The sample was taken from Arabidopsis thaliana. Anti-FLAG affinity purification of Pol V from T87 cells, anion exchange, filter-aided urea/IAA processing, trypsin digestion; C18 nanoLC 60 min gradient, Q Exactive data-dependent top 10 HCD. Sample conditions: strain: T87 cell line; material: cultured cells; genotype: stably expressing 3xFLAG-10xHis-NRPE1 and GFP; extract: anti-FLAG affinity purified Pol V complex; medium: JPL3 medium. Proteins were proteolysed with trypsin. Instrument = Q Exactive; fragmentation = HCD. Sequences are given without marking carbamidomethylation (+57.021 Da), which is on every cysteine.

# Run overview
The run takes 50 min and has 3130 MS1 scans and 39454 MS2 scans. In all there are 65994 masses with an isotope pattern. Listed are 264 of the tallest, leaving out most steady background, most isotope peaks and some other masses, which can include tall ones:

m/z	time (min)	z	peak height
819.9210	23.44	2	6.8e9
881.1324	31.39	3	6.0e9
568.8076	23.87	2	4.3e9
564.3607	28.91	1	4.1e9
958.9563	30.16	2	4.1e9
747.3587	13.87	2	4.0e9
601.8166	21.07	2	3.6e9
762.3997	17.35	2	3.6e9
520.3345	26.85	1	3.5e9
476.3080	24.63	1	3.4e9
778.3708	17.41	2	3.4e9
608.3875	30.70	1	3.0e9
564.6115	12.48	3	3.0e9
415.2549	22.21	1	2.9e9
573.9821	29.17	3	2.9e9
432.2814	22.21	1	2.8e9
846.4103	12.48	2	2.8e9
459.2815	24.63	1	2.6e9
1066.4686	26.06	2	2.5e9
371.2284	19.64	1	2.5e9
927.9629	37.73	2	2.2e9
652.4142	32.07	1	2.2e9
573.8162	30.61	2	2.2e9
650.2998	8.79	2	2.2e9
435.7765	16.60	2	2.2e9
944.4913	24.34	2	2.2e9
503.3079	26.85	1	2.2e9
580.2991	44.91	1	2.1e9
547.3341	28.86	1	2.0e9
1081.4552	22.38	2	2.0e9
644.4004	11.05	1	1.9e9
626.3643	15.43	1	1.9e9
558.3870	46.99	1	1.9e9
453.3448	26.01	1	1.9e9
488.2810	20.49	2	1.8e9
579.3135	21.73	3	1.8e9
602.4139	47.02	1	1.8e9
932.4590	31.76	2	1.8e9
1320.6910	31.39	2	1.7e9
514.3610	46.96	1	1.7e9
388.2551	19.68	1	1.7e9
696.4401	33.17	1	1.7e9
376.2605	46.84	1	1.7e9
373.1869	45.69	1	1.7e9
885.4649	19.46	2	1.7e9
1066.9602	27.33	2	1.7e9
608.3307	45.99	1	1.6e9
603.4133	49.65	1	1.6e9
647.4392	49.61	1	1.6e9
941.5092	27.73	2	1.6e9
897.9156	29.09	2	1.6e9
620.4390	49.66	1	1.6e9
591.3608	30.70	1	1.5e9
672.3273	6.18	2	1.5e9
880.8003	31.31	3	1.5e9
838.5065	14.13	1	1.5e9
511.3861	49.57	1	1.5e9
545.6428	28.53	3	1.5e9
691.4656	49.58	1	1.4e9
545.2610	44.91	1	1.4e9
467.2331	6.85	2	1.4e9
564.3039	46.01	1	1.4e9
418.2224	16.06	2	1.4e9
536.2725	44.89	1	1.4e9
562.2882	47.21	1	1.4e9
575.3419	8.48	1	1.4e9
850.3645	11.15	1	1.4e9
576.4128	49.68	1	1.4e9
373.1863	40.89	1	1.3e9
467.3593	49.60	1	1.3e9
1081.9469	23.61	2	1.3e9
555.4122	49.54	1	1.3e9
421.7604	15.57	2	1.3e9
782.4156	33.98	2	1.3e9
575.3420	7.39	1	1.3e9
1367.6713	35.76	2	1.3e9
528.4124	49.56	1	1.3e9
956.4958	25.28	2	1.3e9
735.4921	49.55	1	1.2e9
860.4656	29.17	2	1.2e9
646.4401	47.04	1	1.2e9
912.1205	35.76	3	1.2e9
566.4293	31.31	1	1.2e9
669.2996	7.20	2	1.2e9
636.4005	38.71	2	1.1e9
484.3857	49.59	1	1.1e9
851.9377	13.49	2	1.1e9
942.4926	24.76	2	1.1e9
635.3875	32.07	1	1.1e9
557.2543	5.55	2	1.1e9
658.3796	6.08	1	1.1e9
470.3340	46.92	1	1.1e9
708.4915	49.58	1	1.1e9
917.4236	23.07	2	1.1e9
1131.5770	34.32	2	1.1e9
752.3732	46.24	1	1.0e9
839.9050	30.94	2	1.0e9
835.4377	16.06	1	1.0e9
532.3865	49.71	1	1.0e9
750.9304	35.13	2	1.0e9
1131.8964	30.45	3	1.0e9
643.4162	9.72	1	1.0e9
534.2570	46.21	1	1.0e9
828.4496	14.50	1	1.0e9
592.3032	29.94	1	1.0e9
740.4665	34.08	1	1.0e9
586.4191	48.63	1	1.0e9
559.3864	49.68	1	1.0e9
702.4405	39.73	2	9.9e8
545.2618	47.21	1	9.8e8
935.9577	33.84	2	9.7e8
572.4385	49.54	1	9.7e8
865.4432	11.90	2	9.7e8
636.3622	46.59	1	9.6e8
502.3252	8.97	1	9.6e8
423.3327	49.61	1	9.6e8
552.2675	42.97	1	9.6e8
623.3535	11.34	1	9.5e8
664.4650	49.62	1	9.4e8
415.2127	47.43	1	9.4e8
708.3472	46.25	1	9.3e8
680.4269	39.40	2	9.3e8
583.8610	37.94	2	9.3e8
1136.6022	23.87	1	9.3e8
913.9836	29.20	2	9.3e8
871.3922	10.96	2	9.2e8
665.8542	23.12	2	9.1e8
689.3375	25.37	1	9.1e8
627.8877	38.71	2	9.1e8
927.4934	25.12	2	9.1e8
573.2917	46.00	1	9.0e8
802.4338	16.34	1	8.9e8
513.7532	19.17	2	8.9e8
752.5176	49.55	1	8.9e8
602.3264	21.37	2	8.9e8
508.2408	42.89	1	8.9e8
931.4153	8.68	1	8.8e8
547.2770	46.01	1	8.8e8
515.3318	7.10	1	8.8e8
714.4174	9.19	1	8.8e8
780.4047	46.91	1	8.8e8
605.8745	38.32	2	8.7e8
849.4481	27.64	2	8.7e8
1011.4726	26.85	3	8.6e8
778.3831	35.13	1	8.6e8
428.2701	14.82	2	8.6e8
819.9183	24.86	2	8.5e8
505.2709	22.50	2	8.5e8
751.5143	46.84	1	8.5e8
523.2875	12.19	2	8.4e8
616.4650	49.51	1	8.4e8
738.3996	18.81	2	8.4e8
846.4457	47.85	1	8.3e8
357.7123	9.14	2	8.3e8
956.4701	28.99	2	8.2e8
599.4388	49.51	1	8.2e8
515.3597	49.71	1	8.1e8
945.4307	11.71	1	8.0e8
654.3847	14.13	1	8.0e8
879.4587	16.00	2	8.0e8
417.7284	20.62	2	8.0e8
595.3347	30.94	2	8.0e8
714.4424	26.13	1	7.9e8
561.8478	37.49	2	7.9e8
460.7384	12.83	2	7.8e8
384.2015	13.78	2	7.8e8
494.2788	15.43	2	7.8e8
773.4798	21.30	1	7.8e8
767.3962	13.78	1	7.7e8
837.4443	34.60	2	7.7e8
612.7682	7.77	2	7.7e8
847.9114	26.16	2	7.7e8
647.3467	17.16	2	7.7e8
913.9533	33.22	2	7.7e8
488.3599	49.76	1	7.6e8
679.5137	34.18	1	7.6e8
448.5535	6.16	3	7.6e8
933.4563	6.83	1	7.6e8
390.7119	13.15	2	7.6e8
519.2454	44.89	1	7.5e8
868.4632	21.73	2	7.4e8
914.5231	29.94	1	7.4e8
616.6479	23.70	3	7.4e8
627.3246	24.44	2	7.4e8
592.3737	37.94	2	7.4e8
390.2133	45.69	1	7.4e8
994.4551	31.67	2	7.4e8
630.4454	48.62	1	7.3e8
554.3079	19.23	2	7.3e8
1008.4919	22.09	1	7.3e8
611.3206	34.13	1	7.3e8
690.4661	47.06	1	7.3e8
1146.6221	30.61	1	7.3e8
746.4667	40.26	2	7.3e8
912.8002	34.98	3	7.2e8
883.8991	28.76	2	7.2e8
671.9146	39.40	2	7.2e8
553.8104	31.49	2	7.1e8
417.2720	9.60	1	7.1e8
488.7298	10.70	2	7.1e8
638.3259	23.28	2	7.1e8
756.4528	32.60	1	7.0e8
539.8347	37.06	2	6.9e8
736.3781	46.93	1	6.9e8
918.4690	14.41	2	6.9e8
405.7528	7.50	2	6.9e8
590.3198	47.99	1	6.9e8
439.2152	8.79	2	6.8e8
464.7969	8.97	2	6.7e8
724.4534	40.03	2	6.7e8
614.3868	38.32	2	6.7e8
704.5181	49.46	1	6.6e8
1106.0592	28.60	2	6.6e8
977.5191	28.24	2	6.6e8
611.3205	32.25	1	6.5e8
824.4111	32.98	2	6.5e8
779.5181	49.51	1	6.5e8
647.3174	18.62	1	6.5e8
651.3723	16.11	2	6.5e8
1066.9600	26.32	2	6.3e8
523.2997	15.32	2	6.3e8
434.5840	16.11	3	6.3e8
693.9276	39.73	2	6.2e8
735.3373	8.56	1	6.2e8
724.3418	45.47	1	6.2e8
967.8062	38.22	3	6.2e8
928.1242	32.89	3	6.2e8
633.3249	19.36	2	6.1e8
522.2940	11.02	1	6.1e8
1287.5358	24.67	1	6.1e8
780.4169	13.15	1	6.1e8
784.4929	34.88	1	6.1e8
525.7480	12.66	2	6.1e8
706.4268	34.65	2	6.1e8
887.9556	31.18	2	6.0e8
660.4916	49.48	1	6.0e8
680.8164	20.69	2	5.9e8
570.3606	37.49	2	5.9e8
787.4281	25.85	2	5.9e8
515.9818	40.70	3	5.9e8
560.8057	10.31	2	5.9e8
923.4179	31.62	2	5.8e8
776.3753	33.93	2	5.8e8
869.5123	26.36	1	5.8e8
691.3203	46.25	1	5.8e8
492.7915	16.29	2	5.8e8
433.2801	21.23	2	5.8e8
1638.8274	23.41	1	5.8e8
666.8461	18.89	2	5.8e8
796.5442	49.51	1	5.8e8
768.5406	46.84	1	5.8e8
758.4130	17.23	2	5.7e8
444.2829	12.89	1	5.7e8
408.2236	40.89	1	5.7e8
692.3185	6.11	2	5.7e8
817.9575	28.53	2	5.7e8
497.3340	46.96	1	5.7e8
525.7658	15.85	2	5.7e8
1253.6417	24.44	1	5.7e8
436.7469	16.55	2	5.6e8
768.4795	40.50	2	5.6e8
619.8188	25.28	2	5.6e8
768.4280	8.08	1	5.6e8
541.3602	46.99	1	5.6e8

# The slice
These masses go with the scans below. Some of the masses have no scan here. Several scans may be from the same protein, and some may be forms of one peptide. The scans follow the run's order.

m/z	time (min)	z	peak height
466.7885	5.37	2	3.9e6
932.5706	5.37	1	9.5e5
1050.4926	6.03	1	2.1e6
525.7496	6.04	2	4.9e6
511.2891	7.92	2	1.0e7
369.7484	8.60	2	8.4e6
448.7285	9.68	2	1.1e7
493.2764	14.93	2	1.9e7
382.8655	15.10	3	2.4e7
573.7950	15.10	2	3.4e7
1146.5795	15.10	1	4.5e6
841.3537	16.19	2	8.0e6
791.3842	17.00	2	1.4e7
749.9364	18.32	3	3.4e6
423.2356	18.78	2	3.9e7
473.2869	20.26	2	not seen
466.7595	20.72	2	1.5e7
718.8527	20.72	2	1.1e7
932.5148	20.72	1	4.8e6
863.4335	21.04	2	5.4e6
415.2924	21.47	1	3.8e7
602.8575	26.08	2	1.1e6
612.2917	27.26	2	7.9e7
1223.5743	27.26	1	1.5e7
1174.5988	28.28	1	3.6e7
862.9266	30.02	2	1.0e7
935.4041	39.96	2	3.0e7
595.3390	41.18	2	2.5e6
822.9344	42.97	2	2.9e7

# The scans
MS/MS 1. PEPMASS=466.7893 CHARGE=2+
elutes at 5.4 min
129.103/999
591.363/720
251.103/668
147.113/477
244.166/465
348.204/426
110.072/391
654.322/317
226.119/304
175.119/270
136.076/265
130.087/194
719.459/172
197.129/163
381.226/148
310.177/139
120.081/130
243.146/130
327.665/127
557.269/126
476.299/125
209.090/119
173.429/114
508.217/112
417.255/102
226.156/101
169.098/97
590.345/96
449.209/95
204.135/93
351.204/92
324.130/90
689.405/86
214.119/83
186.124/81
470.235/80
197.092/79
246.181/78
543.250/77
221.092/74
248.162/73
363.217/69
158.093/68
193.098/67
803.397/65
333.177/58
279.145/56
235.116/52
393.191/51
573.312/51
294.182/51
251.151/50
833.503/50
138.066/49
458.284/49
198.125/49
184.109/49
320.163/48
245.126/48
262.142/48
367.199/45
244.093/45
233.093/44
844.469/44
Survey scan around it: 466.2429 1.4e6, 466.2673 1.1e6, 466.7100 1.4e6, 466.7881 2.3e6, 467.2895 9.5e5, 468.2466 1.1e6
Identified fragments: [(147.113, "y1 +K"), (244.166, "y2 +P"), (381.226, "y3 +H"), (591.363, "y5 +PL"), (719.459, "y6 +K"), (833.503, "y7 +N"), (417.255, "y7²⁺"), (214.119, "b2 +VN"), (689.405, "b6"), (129.103, "y1-H2O"), (130.087, "y1-NH3"), (226.156, "y2-H2O"), (363.217, "y3-H2O"), (476.299, "y4-H2O"), (197.092, "b2-NH3"), (186.124, "a2"), (348.204, "int(PLH)"), (110.072, "H immonium")]
Rank 1: VNKPLHPK
ID confidence: 99%
Source protein: Beta-galactosidase 1 (BGAL1, Q9SCW1)

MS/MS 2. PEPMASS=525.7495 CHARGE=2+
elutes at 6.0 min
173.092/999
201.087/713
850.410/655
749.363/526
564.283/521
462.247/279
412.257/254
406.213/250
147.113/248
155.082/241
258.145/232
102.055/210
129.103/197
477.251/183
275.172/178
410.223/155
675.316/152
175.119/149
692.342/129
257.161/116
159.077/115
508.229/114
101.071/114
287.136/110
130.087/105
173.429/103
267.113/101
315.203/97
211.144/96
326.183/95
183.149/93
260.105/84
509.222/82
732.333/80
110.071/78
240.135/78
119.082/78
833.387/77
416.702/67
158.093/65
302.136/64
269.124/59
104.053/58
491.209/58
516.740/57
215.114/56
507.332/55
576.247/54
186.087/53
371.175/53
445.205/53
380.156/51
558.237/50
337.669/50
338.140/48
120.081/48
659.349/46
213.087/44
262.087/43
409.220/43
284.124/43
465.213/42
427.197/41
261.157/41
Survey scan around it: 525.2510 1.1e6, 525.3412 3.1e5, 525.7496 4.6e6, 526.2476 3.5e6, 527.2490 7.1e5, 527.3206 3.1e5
Identified fragments: [(147.113, "y1 +K"), (275.172, "y2 +Q"), (406.213, "y3 +M"), (477.251, "y4 +A"), (564.283, "y5 +S"), (692.342, "y6 +Q"), (749.363, "y7 +G"), (850.410, "y8 +T"), (201.087, "b2 +AE"), (302.136, "b3 +T"), (129.103, "y1-H2O"), (130.087, "y1-NH3"), (257.161, "y2-H2O"), (258.145, "y2-NH3"), (675.316, "y6-NH3"), (337.669, "y6-H2O²⁺"), (732.333, "y7-NH3"), (833.387, "y8-NH3"), (416.702, "y8-H2O²⁺"), (284.124, "b3-H2O"), (173.092, "a2"), (516.740, "prec-H2O²⁺"), (158.093, "int(GQ-CO)"), (159.077, "int(TG)"), (186.087, "int(GQ)"), (260.105, "int(MQ)"), (269.124, "int(TGQ-H2O)"), (287.136, "int(TGQ)"), (101.071, "Q immonium"), (102.055, "E immonium"), (104.053, "M immonium")]
Rank 1: AETGQSAMQK
ID confidence: 99%
Source protein: S5 DRBM domain-containing protein (At1g64880, A0A178WD24)

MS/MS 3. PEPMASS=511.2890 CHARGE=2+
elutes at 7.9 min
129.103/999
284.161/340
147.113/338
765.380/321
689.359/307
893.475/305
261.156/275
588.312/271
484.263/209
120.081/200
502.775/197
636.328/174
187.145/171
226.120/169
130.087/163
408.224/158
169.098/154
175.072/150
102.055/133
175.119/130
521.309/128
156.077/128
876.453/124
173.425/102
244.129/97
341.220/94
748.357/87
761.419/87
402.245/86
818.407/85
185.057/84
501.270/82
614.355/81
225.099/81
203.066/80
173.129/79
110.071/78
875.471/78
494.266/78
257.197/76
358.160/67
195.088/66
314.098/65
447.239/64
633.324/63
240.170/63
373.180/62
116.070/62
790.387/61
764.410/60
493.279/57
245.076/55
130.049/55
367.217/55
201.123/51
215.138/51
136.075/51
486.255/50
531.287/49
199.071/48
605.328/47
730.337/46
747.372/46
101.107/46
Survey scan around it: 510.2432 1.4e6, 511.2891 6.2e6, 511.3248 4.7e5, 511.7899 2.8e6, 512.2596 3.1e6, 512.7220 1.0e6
Identified fragments: [(147.113, "y1 +K"), (261.156, "y2 +N"), (408.224, "y3 +F"), (521.309, "y4 +I"), (636.328, "y5 +D"), (765.380, "y6 +E"), (893.475, "y7 +K"), (447.239, "y7²⁺"), (257.197, "b2 +KK"), (501.270, "b4 +ED"), (614.355, "b5 +I"), (761.419, "b6 +F"), (875.471, "b7 +N"), (129.103, "y1-H2O"), (130.087, "y1-NH3"), (244.129, "y2-NH3"), (747.372, "y6-H2O"), (748.357, "y6-NH3"), (876.453, "y7-NH3"), (240.170, "b2-NH3"), (101.107, "a1"), (502.775, "prec-NH3²⁺"), (358.160, "int(EDI)"), (486.255, "int(KEDI)"), (102.055, "E immonium"), (120.081, "F immonium")]
Rank 1: KKEDIFNK
ID confidence: 99%
Source protein: S5 DRBM domain-containing protein (At1g64880, A0A178WD24)

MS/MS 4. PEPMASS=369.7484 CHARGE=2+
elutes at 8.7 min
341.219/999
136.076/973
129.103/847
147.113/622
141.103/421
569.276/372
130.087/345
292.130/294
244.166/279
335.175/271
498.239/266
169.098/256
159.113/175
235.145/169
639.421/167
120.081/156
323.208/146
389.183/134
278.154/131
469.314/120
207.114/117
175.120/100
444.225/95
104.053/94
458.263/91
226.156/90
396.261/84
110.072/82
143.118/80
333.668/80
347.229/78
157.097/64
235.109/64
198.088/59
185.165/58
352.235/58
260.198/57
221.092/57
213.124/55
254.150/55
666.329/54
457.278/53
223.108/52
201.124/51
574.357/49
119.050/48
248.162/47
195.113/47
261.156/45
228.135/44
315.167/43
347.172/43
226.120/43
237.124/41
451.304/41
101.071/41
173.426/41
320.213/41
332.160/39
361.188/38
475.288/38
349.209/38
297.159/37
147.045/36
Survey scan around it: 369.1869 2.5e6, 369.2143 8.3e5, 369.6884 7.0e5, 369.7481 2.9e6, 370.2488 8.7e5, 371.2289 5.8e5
Identified fragments: [(147.113, "y1 +K"), (244.166, "y2 +P"), (341.219, "y3 +P"), (469.314, "y4 +K"), (639.421, "y6 +GI"), (320.213, "y6²⁺"), (157.097, "b2 +VG"), (130.087, "y1-NH3"), (226.156, "y2-H2O"), (323.208, "y3-H2O"), (451.304, "y4-H2O"), (129.103, "a2"), (396.261, "int(GIKP)")]
Rank 1: VGIKPPK
ID confidence: 99%
Source protein: 26S proteasome regulatory subunit 10B homolog A (RPT4A, Q9SEI3) (or a close relative)

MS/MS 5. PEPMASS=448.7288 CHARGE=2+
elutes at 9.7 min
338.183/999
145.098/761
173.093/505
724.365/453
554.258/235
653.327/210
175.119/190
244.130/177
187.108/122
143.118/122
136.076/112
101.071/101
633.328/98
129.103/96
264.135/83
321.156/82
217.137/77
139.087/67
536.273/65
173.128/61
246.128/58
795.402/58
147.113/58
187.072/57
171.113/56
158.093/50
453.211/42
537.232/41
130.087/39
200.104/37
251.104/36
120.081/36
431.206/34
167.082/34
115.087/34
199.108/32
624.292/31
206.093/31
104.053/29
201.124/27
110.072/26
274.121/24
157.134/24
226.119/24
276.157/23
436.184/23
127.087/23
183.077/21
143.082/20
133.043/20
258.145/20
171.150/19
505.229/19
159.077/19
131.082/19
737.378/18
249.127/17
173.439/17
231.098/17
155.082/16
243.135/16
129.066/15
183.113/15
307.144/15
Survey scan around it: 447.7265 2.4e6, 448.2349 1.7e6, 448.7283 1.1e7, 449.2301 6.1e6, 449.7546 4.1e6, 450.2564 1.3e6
Identified fragments: [(175.119, "y1 +R"), (338.183, "y2 +Y"), (453.211, "y3 +D"), (554.258, "y4 +T"), (653.327, "y5 +V"), (724.365, "y6 +A"), (795.402, "y7 +A"), (173.093, "b2 +TA"), (244.130, "b3 +A"), (158.093, "y1-NH3"), (321.156, "y2-NH3"), (436.184, "y3-NH3"), (537.232, "y4-NH3"), (155.082, "b2-H2O"), (226.119, "b3-H2O"), (145.098, "a2"), (115.087, "int(AA-CO)"), (143.082, "int(AA)"), (143.118, "int(AV-CO)"), (171.113, "int(AV)"), (173.128, "int(VT-CO)"), (183.113, "int(VT-H2O)"), (201.124, "int(VT)"), (136.076, "Y immonium")]
Rank 1: TAAVTDYR
ID confidence: 90%

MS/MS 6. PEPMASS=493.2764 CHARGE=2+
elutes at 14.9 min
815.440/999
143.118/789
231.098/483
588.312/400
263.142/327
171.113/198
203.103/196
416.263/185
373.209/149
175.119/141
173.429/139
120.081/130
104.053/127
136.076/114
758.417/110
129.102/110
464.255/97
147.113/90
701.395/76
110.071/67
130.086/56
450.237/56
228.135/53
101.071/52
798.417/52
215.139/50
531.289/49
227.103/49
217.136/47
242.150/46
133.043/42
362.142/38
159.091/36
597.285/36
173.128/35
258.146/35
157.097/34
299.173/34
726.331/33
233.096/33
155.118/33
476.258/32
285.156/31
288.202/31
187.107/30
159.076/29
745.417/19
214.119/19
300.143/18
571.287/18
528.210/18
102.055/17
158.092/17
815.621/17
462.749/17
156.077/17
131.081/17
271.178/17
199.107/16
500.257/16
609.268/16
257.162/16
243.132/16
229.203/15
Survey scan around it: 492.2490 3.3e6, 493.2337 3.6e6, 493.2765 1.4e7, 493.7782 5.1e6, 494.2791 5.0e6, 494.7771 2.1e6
Identified fragments: [(175.119, "y1 +R"), (288.202, "y2 +I"), (416.263, "y3 +Q"), (531.289, "y4 +D"), (588.312, "y5 +G"), (701.395, "y6 +L"), (758.417, "y7 +G"), (815.440, "y8 +G"), (171.113, "b2 +AV"), (228.135, "b3 +G"), (285.156, "b4 +G"), (158.092, "y1-NH3"), (271.178, "y2-NH3"), (571.287, "y5-NH3"), (798.417, "y8-NH3"), (143.118, "a2"), (257.162, "a4"), (129.102, "int(VG-CO)"), (157.097, "int(VG)"), (214.119, "int(VGG)"), (242.150, "int(QI)"), (101.071, "Q immonium")]
Rank 1: AVGGLGDQIR
ID confidence: 99%
Source protein: 26S proteasome regulatory subunit 10B homolog A (RPT4A, Q9SEI3) (or a close relative)

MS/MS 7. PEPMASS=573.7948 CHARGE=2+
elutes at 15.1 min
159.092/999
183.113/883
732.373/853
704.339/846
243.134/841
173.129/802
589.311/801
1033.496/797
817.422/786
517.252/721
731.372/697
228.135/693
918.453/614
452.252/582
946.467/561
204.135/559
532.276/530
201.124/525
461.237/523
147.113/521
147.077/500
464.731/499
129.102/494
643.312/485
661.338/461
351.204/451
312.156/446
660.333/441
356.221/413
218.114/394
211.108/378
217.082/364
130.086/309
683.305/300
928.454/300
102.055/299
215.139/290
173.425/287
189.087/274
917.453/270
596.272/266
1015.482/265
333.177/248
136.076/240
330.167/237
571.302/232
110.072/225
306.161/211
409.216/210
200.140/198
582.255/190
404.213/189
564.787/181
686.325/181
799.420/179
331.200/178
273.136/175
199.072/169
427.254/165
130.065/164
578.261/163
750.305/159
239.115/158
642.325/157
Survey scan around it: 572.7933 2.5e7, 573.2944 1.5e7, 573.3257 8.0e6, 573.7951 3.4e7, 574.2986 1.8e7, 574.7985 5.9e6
Identified fragments: [(147.113, "y1 +K"), (204.135, "y2 +G"), (351.204, "y3 +F"), (452.252, "y4 +T"), (589.311, "y5 +H"), (704.339, "y6 +D"), (817.422, "y7 +L"), (409.216, "y7²⁺"), (946.467, "y8 +E"), (1033.496, "y9 +S"), (517.252, "y9²⁺"), (201.124, "b2 +LS"), (330.167, "b3 +E"), (129.102, "y1-H2O"), (130.086, "y1-NH3"), (571.302, "y5-H2O"), (686.325, "y6-H2O"), (799.420, "y7-H2O"), (928.454, "y8-H2O"), (464.731, "y8-H2O²⁺"), (1015.482, "y9-H2O"), (183.113, "b2-H2O"), (312.156, "b3-H2O"), (173.129, "a2"), (564.787, "prec-H2O²⁺"), (189.087, "int(SE-CO)"), (199.072, "int(SE-H2O)"), (215.139, "int(EL-CO)"), (217.082, "int(SE)"), (239.115, "int(HT)"), (243.134, "int(EL)"), (102.055, "E immonium"), (110.072, "H immonium")]
Rank 1: LSELDHTFGK
ID confidence: 99%
Source protein: S5 DRBM domain-containing protein (At1g64880, A0A178WD24)

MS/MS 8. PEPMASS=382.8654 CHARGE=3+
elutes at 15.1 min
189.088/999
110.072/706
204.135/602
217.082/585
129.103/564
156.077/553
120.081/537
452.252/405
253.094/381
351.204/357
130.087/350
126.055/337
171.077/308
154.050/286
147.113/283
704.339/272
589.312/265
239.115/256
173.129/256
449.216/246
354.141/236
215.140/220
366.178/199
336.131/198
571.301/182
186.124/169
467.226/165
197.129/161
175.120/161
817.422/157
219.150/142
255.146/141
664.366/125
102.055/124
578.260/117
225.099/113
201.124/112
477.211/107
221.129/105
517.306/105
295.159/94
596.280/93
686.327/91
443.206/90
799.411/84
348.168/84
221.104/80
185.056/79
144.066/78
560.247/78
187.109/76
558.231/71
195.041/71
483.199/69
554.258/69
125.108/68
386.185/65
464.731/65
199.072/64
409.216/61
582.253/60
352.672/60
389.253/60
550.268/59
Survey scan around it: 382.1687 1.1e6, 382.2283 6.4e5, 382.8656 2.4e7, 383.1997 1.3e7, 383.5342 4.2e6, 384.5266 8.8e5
Same neutral mass as scan 7, in a different charge state and at about the same time. Shared peaks include that scan's y1, y2, y3, y4, y5, y6, y7 and y7²⁺.
Identified fragments: [(147.113, "y1 +K"), (204.135, "y2 +G"), (351.204, "y3 +F"), (452.252, "y4 +T"), (589.312, "y5 +H"), (295.159, "y5²⁺"), (704.339, "y6 +D"), (352.672, "y6²⁺"), (817.422, "y7 +L"), (409.216, "y7²⁺"), (201.124, "b2 +LS"), (129.103, "y1-H2O"), (130.087, "y1-NH3"), (186.124, "y2-H2O"), (187.109, "y2-NH3"), (571.301, "y5-H2O"), (686.327, "y6-H2O"), (799.411, "y7-H2O"), (464.731, "y8-H2O²⁺"), (173.129, "a2"), (336.131, "int(DHT-H2O)"), (354.141, "int(DHT)"), (366.178, "int(LDH)"), (386.185, "int(HTF)"), (443.206, "int(HTFG)"), (467.226, "int(LDHT)"), (102.055, "E immonium"), (110.072, "H immonium"), (120.081, "F immonium")]
Rank 1: LSELDHTFGK
ID confidence: 99%
Source protein: S5 DRBM domain-containing protein (At1g64880, A0A178WD24)

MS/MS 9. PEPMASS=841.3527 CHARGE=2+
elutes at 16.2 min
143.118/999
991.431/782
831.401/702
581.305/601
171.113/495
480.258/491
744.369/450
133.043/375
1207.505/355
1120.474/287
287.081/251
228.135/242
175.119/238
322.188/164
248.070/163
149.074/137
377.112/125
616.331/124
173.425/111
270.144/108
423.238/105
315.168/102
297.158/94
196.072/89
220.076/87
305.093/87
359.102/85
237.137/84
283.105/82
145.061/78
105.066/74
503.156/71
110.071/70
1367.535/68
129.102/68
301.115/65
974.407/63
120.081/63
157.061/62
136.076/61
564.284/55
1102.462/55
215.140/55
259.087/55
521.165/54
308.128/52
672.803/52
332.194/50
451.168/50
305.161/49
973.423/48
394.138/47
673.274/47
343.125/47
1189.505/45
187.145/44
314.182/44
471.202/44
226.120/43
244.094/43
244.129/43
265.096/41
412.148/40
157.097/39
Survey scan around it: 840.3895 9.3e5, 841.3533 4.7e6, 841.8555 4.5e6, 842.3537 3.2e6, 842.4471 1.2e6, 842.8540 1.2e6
Identified fragments: [(175.119, "y1 +R"), (322.188, "y2 +F"), (423.238, "y3 +T"), (480.258, "y4 +G"), (581.305, "y5 +T"), (744.369, "y6 +Y"), (831.401, "y7 +S"), (991.431, "y8 +C"), (1120.474, "y9 +E"), (1207.505, "y10 +S"), (1367.535, "y11 +C"), (171.113, "b2 +AV"), (228.135, "b3 +G"), (315.168, "b4 +S"), (305.161, "y2-NH3"), (564.284, "y5-NH3"), (973.423, "y8-H2O"), (974.407, "y8-NH3"), (1102.462, "y9-H2O"), (1189.505, "y10-H2O"), (297.158, "b4-H2O"), (143.118, "a2"), (129.102, "int(VG-CO)"), (145.061, "int(GS)"), (157.097, "int(VG)"), (220.076, "int(SC-CO)"), (226.120, "int(VGS-H2O)"), (244.129, "int(VGS)"), (248.070, "int(SC)"), (287.081, "int(GSC-H2O)"), (305.093, "int(GSC)"), (359.102, "int(CSE-H2O)"), (377.112, "int(CSE)"), (120.081, "F immonium"), (133.043, "C(cam) immonium"), (136.076, "Y immonium")]
Rank 1: AVGSCSECSYTGTFR
ID confidence: 99%
Source protein: Beta-galactosidase 1 (BGAL1, Q9SCW1)

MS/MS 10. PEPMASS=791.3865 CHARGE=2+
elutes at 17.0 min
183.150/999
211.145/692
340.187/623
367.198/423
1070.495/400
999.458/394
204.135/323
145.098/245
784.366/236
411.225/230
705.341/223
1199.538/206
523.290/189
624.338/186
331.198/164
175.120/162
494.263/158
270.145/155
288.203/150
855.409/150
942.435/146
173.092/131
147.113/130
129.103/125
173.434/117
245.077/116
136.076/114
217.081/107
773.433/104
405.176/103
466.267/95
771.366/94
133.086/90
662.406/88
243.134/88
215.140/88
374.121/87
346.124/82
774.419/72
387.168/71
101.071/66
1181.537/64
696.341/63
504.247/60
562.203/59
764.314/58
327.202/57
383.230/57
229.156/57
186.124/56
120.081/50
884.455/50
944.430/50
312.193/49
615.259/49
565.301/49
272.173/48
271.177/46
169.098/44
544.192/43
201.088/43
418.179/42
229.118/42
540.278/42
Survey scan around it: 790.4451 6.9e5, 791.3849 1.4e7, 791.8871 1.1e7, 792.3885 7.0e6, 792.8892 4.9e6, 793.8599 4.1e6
Identified fragments: [(147.113, "y1 +K"), (204.135, "y2 +G"), (367.198, "y3 +Y"), (466.267, "y4 +V"), (523.290, "y5 +G"), (624.338, "y6 +T"), (784.366, "y7 +C"), (855.409, "y8 +A"), (942.435, "y9 +S"), (999.458, "y10 +G"), (1070.495, "y11 +A"), (1199.538, "y12 +E"), (705.341, "y14²⁺ +PL"), (173.092, "b2 +TA"), (270.145, "b3 +P"), (383.230, "b4 +L"), (129.103, "y1-H2O"), (186.124, "y2-H2O"), (1181.537, "y12-H2O"), (696.341, "y14-H2O²⁺"), (494.263, "b5-H2O"), (565.301, "b6-H2O"), (145.098, "a2"), (169.098, "int(AP)"), (183.150, "int(PL-CO)"), (201.088, "int(EA)"), (211.145, "int(PL)"), (215.140, "int(LE-CO)"), (243.134, "int(LE)"), (340.187, "int(PLE)"), (411.225, "int(APLE)"), (418.179, "int(CTGV)"), (136.076, "Y immonium")]
Rank 1: TAPLEAGSACTGVYGK
ID confidence: 99%
Source protein: Protein EXORDIUM-like 1 (EXL1, Q9C6E4)

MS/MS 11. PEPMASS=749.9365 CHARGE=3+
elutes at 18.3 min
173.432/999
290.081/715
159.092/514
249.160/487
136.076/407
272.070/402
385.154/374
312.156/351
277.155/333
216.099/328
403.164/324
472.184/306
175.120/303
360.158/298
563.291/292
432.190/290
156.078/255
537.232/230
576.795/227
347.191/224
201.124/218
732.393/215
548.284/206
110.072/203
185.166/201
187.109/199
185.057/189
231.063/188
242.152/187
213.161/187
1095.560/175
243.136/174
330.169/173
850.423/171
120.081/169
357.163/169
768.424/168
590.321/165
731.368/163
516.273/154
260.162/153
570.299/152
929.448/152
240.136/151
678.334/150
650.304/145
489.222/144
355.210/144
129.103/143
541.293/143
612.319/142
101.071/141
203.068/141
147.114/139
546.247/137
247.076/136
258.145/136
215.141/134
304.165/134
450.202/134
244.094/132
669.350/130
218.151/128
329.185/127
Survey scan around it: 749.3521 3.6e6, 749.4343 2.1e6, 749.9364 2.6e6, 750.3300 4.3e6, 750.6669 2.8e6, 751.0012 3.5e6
Identified fragments: [(175.120, "y1 +R"), (304.165, "y2 +E"), (563.291, "y4 +MK"), (678.334, "y5 +D"), (231.063, "b2 +DD"), (203.068, "a2"), (120.081, "F immonium")]
Rank 1: DDNDDDDDEEEFDDMKER via the M+1 peak
ID confidence: 55%
Also possible: anything else (prob. 45%)
Source protein: S5 DRBM domain-containing protein (At1g64880, A0A178WD24), if the peptide is right

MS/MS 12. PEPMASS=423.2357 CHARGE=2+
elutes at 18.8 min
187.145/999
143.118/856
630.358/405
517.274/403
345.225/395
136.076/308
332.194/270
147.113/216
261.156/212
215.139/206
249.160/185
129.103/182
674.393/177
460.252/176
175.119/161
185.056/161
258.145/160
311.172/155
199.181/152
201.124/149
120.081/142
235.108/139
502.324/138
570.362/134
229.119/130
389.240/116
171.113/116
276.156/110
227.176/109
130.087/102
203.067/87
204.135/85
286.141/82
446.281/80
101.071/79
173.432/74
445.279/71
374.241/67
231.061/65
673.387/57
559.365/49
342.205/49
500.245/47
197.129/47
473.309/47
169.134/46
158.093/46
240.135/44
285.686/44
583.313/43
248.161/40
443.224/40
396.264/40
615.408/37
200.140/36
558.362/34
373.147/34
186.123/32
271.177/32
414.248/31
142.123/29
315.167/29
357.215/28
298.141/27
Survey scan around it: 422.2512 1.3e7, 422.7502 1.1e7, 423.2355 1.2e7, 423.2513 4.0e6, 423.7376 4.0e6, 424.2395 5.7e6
Identified fragments: [(147.113, "y1 +K"), (276.156, "y2 +E"), (389.240, "y3 +L"), (502.324, "y4 +L"), (615.408, "y5 +I"), (231.061, "b2 +DD"), (129.103, "y1-H2O"), (130.087, "y1-NH3"), (258.145, "y2-H2O"), (203.067, "a2")]
Rank 1: DDILLEK
ID confidence: 60%
Also possible: DDLILEK (prob. 20%); anything else (prob. 20%)
Source protein: S5 DRBM domain-containing protein (At1g64880, A0A178WD24), if the peptide is right

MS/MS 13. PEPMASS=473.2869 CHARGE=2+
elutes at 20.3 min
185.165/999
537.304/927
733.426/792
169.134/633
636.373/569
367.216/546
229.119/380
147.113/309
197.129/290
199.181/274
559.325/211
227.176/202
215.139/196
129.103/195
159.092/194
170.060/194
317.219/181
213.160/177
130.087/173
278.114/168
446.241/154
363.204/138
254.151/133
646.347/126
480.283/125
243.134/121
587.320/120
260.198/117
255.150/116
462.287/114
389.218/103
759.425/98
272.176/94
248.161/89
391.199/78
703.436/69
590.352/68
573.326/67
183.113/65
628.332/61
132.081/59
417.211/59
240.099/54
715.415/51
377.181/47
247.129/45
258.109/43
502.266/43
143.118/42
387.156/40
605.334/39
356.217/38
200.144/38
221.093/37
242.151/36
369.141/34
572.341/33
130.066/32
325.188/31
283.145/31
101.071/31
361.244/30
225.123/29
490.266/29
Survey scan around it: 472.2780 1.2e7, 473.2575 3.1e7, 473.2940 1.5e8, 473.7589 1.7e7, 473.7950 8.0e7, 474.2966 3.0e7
Identified fragments: [(147.113, "y1 +K"), (248.161, "y2 +T"), (361.244, "y3 +L"), (462.287, "y4 +T"), (590.352, "y5 +Q"), (703.436, "y6 +L"), (243.134, "b2 +EL"), (356.217, "b3 +L"), (129.103, "y1-H2O"), (130.087, "y1-NH3"), (572.341, "y5-H2O"), (573.326, "y5-NH3"), (225.123, "b2-H2O"), (215.139, "a2"), (101.071, "Q immonium")]
Rank 1: ELLQTLTK
ID confidence: 90%
Source protein: S5 DRBM domain-containing protein (At1g64880, A0A178WD24)

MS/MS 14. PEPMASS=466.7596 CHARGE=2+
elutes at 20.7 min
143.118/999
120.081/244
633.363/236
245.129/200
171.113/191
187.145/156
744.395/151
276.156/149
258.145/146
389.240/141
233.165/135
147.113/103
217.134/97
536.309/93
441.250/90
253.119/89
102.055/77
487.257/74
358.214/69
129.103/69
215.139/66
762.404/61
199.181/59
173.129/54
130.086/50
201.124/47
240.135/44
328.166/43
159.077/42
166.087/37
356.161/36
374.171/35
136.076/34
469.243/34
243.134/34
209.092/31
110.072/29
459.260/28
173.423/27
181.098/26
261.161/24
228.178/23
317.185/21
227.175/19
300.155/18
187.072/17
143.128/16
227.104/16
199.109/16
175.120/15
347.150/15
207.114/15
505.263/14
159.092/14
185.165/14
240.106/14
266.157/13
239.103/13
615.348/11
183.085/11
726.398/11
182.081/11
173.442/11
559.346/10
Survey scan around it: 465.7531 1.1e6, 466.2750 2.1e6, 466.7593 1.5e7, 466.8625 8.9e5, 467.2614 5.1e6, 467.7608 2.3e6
Identified fragments: [(147.113, "y1 +K"), (276.156, "y2 +E"), (389.240, "y3 +I"), (536.309, "y4 +F"), (633.363, "y5 +P"), (317.185, "y5²⁺"), (762.404, "y6 +E"), (171.113, "b2 +GI"), (300.155, "b3 +E"), (129.103, "y1-H2O"), (130.086, "y1-NH3"), (258.145, "y2-H2O"), (615.348, "y5-H2O"), (744.395, "y6-H2O"), (143.118, "a2"), (199.109, "int(EP-CO)"), (209.092, "int(EP-H2O)"), (215.139, "int(IE-CO)"), (217.134, "int(PF-CO)"), (227.104, "int(EP)"), (233.165, "int(FI-CO)"), (243.134, "int(IE)"), (245.129, "int(PF)"), (261.161, "int(FI)"), (356.161, "int(EPF-H2O)"), (358.214, "int(PFI)"), (374.171, "int(EPF)"), (487.257, "int(IEPF)"), (102.055, "E immonium"), (120.081, "F immonium")]
Rank 1: GIEPFIEK
ID confidence: 99%
Source protein: S5 DRBM domain-containing protein (At1g64880, A0A178WD24)

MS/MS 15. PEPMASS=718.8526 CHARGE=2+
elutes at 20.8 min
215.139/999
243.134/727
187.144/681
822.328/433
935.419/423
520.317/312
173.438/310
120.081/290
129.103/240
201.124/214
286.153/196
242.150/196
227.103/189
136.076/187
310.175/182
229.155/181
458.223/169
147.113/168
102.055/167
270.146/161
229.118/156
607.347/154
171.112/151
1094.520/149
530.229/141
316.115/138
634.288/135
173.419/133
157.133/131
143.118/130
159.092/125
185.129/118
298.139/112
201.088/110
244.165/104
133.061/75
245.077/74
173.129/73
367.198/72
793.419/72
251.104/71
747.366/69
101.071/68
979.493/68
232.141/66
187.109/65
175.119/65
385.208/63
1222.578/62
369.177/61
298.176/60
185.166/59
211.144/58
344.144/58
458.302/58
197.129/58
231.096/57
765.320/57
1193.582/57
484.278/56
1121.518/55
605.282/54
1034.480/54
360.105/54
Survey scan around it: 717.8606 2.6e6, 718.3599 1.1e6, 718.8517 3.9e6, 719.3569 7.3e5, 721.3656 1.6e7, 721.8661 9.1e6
Identified fragments: [(147.113, "y1 +K"), (605.282, "y5"), (765.320, "y6 +C"), (822.328, "y7 +G"), (935.419, "y8 +L"), (1034.480, "y9 +V"), (1121.518, "y10 +S"), (1222.578, "y11 +T"), (215.139, "b2 +TL"), (129.103, "y1-H2O"), (201.124, "y2-NH3"), (458.223, "y4-H2O"), (197.129, "b2-H2O"), (298.176, "b3-H2O"), (385.208, "b4-H2O"), (484.278, "b5-H2O"), (187.144, "a2"), (102.055, "E immonium")]
Rank 1: TLTSVLGCEEEAK
ID confidence: 99%
Source protein: Multiple organellar RNA editing factor 3, mitochondrial (MORF3, Q84JZ6)

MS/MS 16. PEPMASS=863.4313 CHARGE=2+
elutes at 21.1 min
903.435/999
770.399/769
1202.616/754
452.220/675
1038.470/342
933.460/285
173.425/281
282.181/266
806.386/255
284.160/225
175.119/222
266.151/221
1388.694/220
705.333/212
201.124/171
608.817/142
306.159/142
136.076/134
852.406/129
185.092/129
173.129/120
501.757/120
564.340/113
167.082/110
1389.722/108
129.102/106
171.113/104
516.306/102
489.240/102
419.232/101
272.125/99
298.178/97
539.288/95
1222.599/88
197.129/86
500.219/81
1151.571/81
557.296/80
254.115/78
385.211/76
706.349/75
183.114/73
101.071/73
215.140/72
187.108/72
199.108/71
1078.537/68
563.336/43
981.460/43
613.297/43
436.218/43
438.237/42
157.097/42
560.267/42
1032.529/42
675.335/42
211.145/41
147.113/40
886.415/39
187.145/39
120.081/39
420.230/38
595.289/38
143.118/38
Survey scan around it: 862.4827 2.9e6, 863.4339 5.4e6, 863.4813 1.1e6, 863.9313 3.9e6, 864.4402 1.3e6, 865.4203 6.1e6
Identified fragments: [(175.119, "y1 +R"), (436.218, "y4 +SSS"), (852.406, "y8"), (981.460, "y9 +E"), (1038.470, "y10 +G"), (1151.571, "y11 +I"), (1222.599, "y12 +A"), (272.125, "b3-H2O"), (385.211, "b4-H2O"), (557.296, "b6-H2O")]
Rank 1: TSTLTAIGESSEISSSR
ID confidence: 90%
Source protein: BEACH domain-containing protein C2 (BCHC2, F4IG73)

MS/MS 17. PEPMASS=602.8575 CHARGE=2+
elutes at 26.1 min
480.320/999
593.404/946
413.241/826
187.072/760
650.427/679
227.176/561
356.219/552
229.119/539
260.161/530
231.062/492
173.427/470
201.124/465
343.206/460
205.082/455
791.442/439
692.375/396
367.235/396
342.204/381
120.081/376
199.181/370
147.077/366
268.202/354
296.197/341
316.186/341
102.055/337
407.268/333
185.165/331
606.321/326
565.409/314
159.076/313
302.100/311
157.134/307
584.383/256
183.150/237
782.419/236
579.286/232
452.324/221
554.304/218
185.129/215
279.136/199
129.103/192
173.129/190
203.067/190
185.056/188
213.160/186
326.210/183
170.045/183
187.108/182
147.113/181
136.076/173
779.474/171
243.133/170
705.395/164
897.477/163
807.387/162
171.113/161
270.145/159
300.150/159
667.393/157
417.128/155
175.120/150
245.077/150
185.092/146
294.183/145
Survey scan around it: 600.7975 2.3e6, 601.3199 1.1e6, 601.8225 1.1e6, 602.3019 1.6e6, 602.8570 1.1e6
Identified fragments: [(187.108, "y2 +PA"), (343.206, "y3 +R"), (554.304, "y5 +PN"), (667.393, "y6 +L"), (782.419, "y7 +D"), (213.160, "b2 +LV"), (185.165, "a2")]
Rank 1: LVPIDLPNRPA
ID confidence: 80%
Also possible: anything else (prob. 20%)
Source protein: Glutathione S-transferase L1 (GSTL1, Q6NLB0), if the peptide is right

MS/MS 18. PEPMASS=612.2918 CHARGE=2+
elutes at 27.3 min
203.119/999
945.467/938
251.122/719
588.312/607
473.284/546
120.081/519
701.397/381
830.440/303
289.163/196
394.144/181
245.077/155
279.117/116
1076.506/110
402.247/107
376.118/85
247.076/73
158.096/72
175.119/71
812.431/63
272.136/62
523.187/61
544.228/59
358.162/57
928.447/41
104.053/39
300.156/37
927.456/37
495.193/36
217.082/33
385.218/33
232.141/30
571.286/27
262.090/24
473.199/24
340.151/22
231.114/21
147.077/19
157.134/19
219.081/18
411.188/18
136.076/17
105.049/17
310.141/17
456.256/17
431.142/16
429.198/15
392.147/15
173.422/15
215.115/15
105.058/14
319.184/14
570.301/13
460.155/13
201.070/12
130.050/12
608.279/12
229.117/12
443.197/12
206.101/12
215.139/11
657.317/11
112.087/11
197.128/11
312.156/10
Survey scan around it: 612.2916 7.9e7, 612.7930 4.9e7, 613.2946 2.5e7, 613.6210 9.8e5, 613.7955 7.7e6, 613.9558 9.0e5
Identified fragments: [(175.119, "y1 +R"), (232.141, "y2 +G"), (289.163, "y3 +G"), (402.247, "y4 +I"), (473.284, "y5 +A"), (588.312, "y6 +D"), (701.397, "y7 +I"), (830.440, "y8 +E"), (945.467, "y9 +D"), (1076.506, "y10 +M"), (279.117, "b2 +FM"), (394.144, "b3 +D"), (523.187, "b4 +E"), (215.115, "y2-NH3"), (272.136, "y3-NH3"), (385.218, "y4-NH3"), (456.256, "y5-NH3"), (570.301, "y6-H2O"), (571.286, "y6-NH3"), (812.431, "y8-H2O"), (927.456, "y9-H2O"), (928.447, "y9-NH3"), (251.122, "a2"), (495.193, "a4"), (217.082, "int(DE-CO)"), (219.081, "int(MD-CO)"), (229.117, "int(ID)"), (245.077, "int(DE)"), (247.076, "int(MD)"), (300.156, "int(IDA)"), (340.151, "int(DEI-H2O)"), (358.162, "int(DEI)"), (376.118, "int(MDE)"), (429.198, "int(EIDA)"), (104.053, "M immonium"), (112.087, "R-NH3 immonium"), (120.081, "F immonium")]
Rank 1: FMDEIDAIGGR
ID confidence: 99%
Source protein: 26S proteasome regulatory subunit 10B homolog A (RPT4A, Q9SEI3) (or a close relative)

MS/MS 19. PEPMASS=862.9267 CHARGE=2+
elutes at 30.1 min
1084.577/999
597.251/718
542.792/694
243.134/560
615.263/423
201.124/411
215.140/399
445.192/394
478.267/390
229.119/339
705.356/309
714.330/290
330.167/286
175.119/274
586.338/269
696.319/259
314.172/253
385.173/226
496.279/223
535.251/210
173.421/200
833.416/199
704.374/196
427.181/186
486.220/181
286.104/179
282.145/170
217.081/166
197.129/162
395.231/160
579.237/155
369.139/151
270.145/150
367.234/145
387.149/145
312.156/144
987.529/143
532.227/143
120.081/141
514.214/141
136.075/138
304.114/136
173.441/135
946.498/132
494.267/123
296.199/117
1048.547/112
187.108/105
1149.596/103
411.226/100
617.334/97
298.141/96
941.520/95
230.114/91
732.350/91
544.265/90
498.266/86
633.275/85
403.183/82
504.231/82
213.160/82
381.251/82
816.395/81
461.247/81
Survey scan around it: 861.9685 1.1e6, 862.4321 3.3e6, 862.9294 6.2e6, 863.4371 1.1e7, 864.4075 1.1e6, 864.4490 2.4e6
Identified fragments: [(175.119, "y1 +R"), (535.251, "y5"), (705.356, "y7 +GI"), (833.416, "y8 +Q"), (946.498, "y9 +L"), (243.134, "b2 +IE"), (314.172, "b3 +A"), (461.247, "b4 +F"), (816.395, "y8-NH3"), (215.140, "a2"), (120.081, "F immonium")]
Rank 1: IEAFDTTLQGISSADR via the M+1 peak
ID confidence: 35%
Also possible: anything else (prob. 65%)
Source protein: BEACH domain-containing protein C2 (BCHC2, F4IG73), if the peptide is right

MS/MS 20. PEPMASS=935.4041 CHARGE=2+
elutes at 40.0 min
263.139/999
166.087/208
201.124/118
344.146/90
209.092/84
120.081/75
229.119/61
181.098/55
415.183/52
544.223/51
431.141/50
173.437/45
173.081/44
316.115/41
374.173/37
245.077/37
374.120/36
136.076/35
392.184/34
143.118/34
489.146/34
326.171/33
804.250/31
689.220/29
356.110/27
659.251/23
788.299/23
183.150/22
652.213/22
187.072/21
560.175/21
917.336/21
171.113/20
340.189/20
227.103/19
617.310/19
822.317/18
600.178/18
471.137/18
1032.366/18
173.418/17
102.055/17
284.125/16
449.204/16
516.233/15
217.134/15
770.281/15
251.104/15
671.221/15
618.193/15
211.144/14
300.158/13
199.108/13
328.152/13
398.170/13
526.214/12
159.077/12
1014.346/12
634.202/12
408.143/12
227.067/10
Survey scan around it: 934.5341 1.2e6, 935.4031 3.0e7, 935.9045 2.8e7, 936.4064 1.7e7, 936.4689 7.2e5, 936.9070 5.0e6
Identified fragments: [(166.087, "y1 +F"), (263.139, "y2 +P"), (392.184, "y3 +E"), (229.119, "b2 +DI"), (344.146, "b3 +D"), (415.183, "b4 +A"), (544.223, "b5 +E"), (659.251, "b6 +D"), (788.299, "b7 +E"), (917.336, "b8 +E"), (1032.366, "b9 +D"), (374.173, "y3-H2O"), (526.214, "b5-H2O"), (770.281, "b7-H2O"), (1014.346, "b9-H2O"), (201.124, "a2"), (516.233, "a5"), (143.118, "int(LG-CO)"), (159.077, "int(DA-CO)"), (171.113, "int(LG)"), (187.072, "int(DA)"), (199.108, "int(EP-CO)"), (209.092, "int(EP-H2O)"), (227.067, "int(ED-H2O)"), (227.103, "int(EP)"), (245.077, "int(ED)"), (300.158, "int(IDA)"), (316.115, "int(DAE)"), (340.189, "int(IEP)"), (356.110, "int(EDE-H2O)"), (374.120, "int(EDE)"), (408.143, "int(EDY)"), (431.141, "int(DAED)"), (449.204, "int(DYLG)"), (489.146, "int(DEED)"), (102.055, "E immonium"), (120.081, "F immonium"), (136.076, "Y immonium")]
Rank 1: DIDAEDEEDYLGIEPF
ID confidence: 99%
Source protein: S5 DRBM domain-containing protein (At1g64880, A0A178WD24)

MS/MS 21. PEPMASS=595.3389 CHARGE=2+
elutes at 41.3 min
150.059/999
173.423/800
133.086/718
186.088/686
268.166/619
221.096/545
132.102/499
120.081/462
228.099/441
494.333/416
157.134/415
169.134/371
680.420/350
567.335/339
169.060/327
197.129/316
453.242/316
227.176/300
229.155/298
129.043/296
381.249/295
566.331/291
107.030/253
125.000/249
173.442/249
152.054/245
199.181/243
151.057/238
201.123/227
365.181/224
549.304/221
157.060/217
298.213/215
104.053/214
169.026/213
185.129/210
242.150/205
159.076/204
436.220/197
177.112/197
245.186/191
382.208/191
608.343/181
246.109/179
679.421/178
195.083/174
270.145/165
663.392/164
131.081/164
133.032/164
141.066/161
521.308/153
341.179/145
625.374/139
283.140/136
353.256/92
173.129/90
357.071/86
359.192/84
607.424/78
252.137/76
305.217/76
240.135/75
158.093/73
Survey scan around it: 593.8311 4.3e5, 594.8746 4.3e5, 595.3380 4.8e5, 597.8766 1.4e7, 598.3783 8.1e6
Identified fragments: none made
Rank 1: not identified

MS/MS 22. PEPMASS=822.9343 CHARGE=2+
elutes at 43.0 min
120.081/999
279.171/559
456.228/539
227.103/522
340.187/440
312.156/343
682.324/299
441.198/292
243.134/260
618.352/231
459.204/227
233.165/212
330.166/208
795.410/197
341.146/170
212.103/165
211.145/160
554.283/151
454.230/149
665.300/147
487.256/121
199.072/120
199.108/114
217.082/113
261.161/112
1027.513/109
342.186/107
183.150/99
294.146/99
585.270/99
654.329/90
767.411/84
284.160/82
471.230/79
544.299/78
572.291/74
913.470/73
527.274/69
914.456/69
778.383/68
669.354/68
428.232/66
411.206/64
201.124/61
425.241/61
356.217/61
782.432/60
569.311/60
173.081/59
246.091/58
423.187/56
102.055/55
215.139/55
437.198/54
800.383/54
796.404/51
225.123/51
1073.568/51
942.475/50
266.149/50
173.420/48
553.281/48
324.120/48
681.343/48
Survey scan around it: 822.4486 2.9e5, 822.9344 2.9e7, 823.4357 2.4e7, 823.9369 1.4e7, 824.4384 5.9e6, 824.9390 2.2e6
Identified fragments: [(279.171, "y2 +FL"), (618.352, "y5 +PEL"), (1073.568, "y9"), (217.082, "b2 +ES"), (330.166, "b3 +I"), (459.204, "b4 +E"), (572.291, "b5 +L"), (669.354, "b6 +P"), (782.432, "b7 +L"), (913.470, "b8 +M"), (1027.513, "b9 +N"), (261.161, "y2-H2O"), (199.072, "b2-H2O"), (312.156, "b3-H2O"), (441.198, "b4-H2O"), (554.283, "b5-H2O"), (102.055, "a1"), (544.299, "a5"), (340.187, "int(ELP)"), (341.146, "int(NPE)"), (342.186, "int(PLM)"), (356.217, "int(IEL)"), (454.230, "int(NPEL)"), (456.228, "int(PLMN)"), (487.256, "int(PELF)"), (553.281, "int(PLMNP)"), (682.324, "int(PLMNPE)"), (120.081, "F immonium")]
Rank 1: ESIELPLMNPELFL
ID confidence: 99%
Source protein: 26S proteasome regulatory subunit 10B homolog A (RPT4A, Q9SEI3) (or a close relative)

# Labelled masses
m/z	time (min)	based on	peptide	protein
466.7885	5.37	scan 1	VNKPLHPK	BGAL1
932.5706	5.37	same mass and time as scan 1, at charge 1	VNKPLHPK	BGAL1
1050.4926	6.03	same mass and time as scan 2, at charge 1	AETGQSAMQK	S5 DRBM domain-containing protein (A0A178WD24)
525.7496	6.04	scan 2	AETGQSAMQK	S5 DRBM domain-containing protein (A0A178WD24)
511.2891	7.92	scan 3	KKEDIFNK	S5 DRBM domain-containing protein (A0A178WD24)
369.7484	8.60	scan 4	VGIKPPK	RPT4A (or a close relative)
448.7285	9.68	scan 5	TAAVTDYR	-
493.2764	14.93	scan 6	AVGGLGDQIR	RPT4A (or a close relative)
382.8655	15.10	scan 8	LSELDHTFGK	S5 DRBM domain-containing protein (A0A178WD24)
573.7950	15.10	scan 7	LSELDHTFGK	S5 DRBM domain-containing protein (A0A178WD24)
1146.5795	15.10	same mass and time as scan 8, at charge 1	LSELDHTFGK	S5 DRBM domain-containing protein (A0A178WD24)
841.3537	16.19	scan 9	AVGSCSECSYTGTFR	BGAL1
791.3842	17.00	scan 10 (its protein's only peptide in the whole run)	TAPLEAGSACTGVYGK	EXL1 (rests on one peptide)
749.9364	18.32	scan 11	DDNDDDDDEEEFDDMKER via the M+1 peak (uncertain)	S5 DRBM domain-containing protein (A0A178WD24), if the peptide is right
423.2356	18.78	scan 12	DDILLEK (uncertain)	S5 DRBM domain-containing protein (A0A178WD24), if the peptide is right
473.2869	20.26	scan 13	ELLQTLTK	S5 DRBM domain-containing protein (A0A178WD24)
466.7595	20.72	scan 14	GIEPFIEK	S5 DRBM domain-containing protein (A0A178WD24)
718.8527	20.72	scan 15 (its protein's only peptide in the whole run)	TLTSVLGCEEEAK	MORF3 (rests on one peptide)
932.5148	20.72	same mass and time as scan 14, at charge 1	GIEPFIEK	S5 DRBM domain-containing protein (A0A178WD24)
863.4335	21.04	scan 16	TSTLTAIGESSEISSSR	BCHC2
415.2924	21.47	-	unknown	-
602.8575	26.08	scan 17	LVPIDLPNRPA (uncertain)	GSTL1, if the peptide is right
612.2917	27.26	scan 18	FMDEIDAIGGR	RPT4A (or a close relative)
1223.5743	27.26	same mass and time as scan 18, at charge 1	FMDEIDAIGGR	RPT4A (or a close relative)
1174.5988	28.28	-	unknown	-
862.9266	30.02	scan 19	IEAFDTTLQGISSADR via the M+1 peak (only a guess)	BCHC2, if the peptide is right
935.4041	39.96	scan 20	DIDAEDEEDYLGIEPF	S5 DRBM domain-containing protein (A0A178WD24)
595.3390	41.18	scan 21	unknown	-
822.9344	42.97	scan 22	ESIELPLMNPELFL	RPT4A (or a close relative)

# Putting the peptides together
- Scans 1 and 9: 2 peptides of Beta-galactosidase 1 (BGAL1, Q9SCW1). These scans cover residues 670-684 and 759-766 of its 847 residues.
- Scans 2, 3, 7, 8, 13, 14 and 20: 6 peptides of S5 DRBM domain-containing protein (At1g64880, A0A178WD24). These scans cover residues 107-125, 160-167, 174-181, 317-326 and 400-409 of its 515 residues. Scans 11 and 12 may belong here too.
- Scans 4, 6, 18 and 22: 4 peptides of 26S proteasome regulatory subunit 10B homolog A (RPT4A, Q9SEI3). These scans cover residues 140-149, 153-166, 168-174 and 237-247 of its 399 residues. Each could also come from a close relative.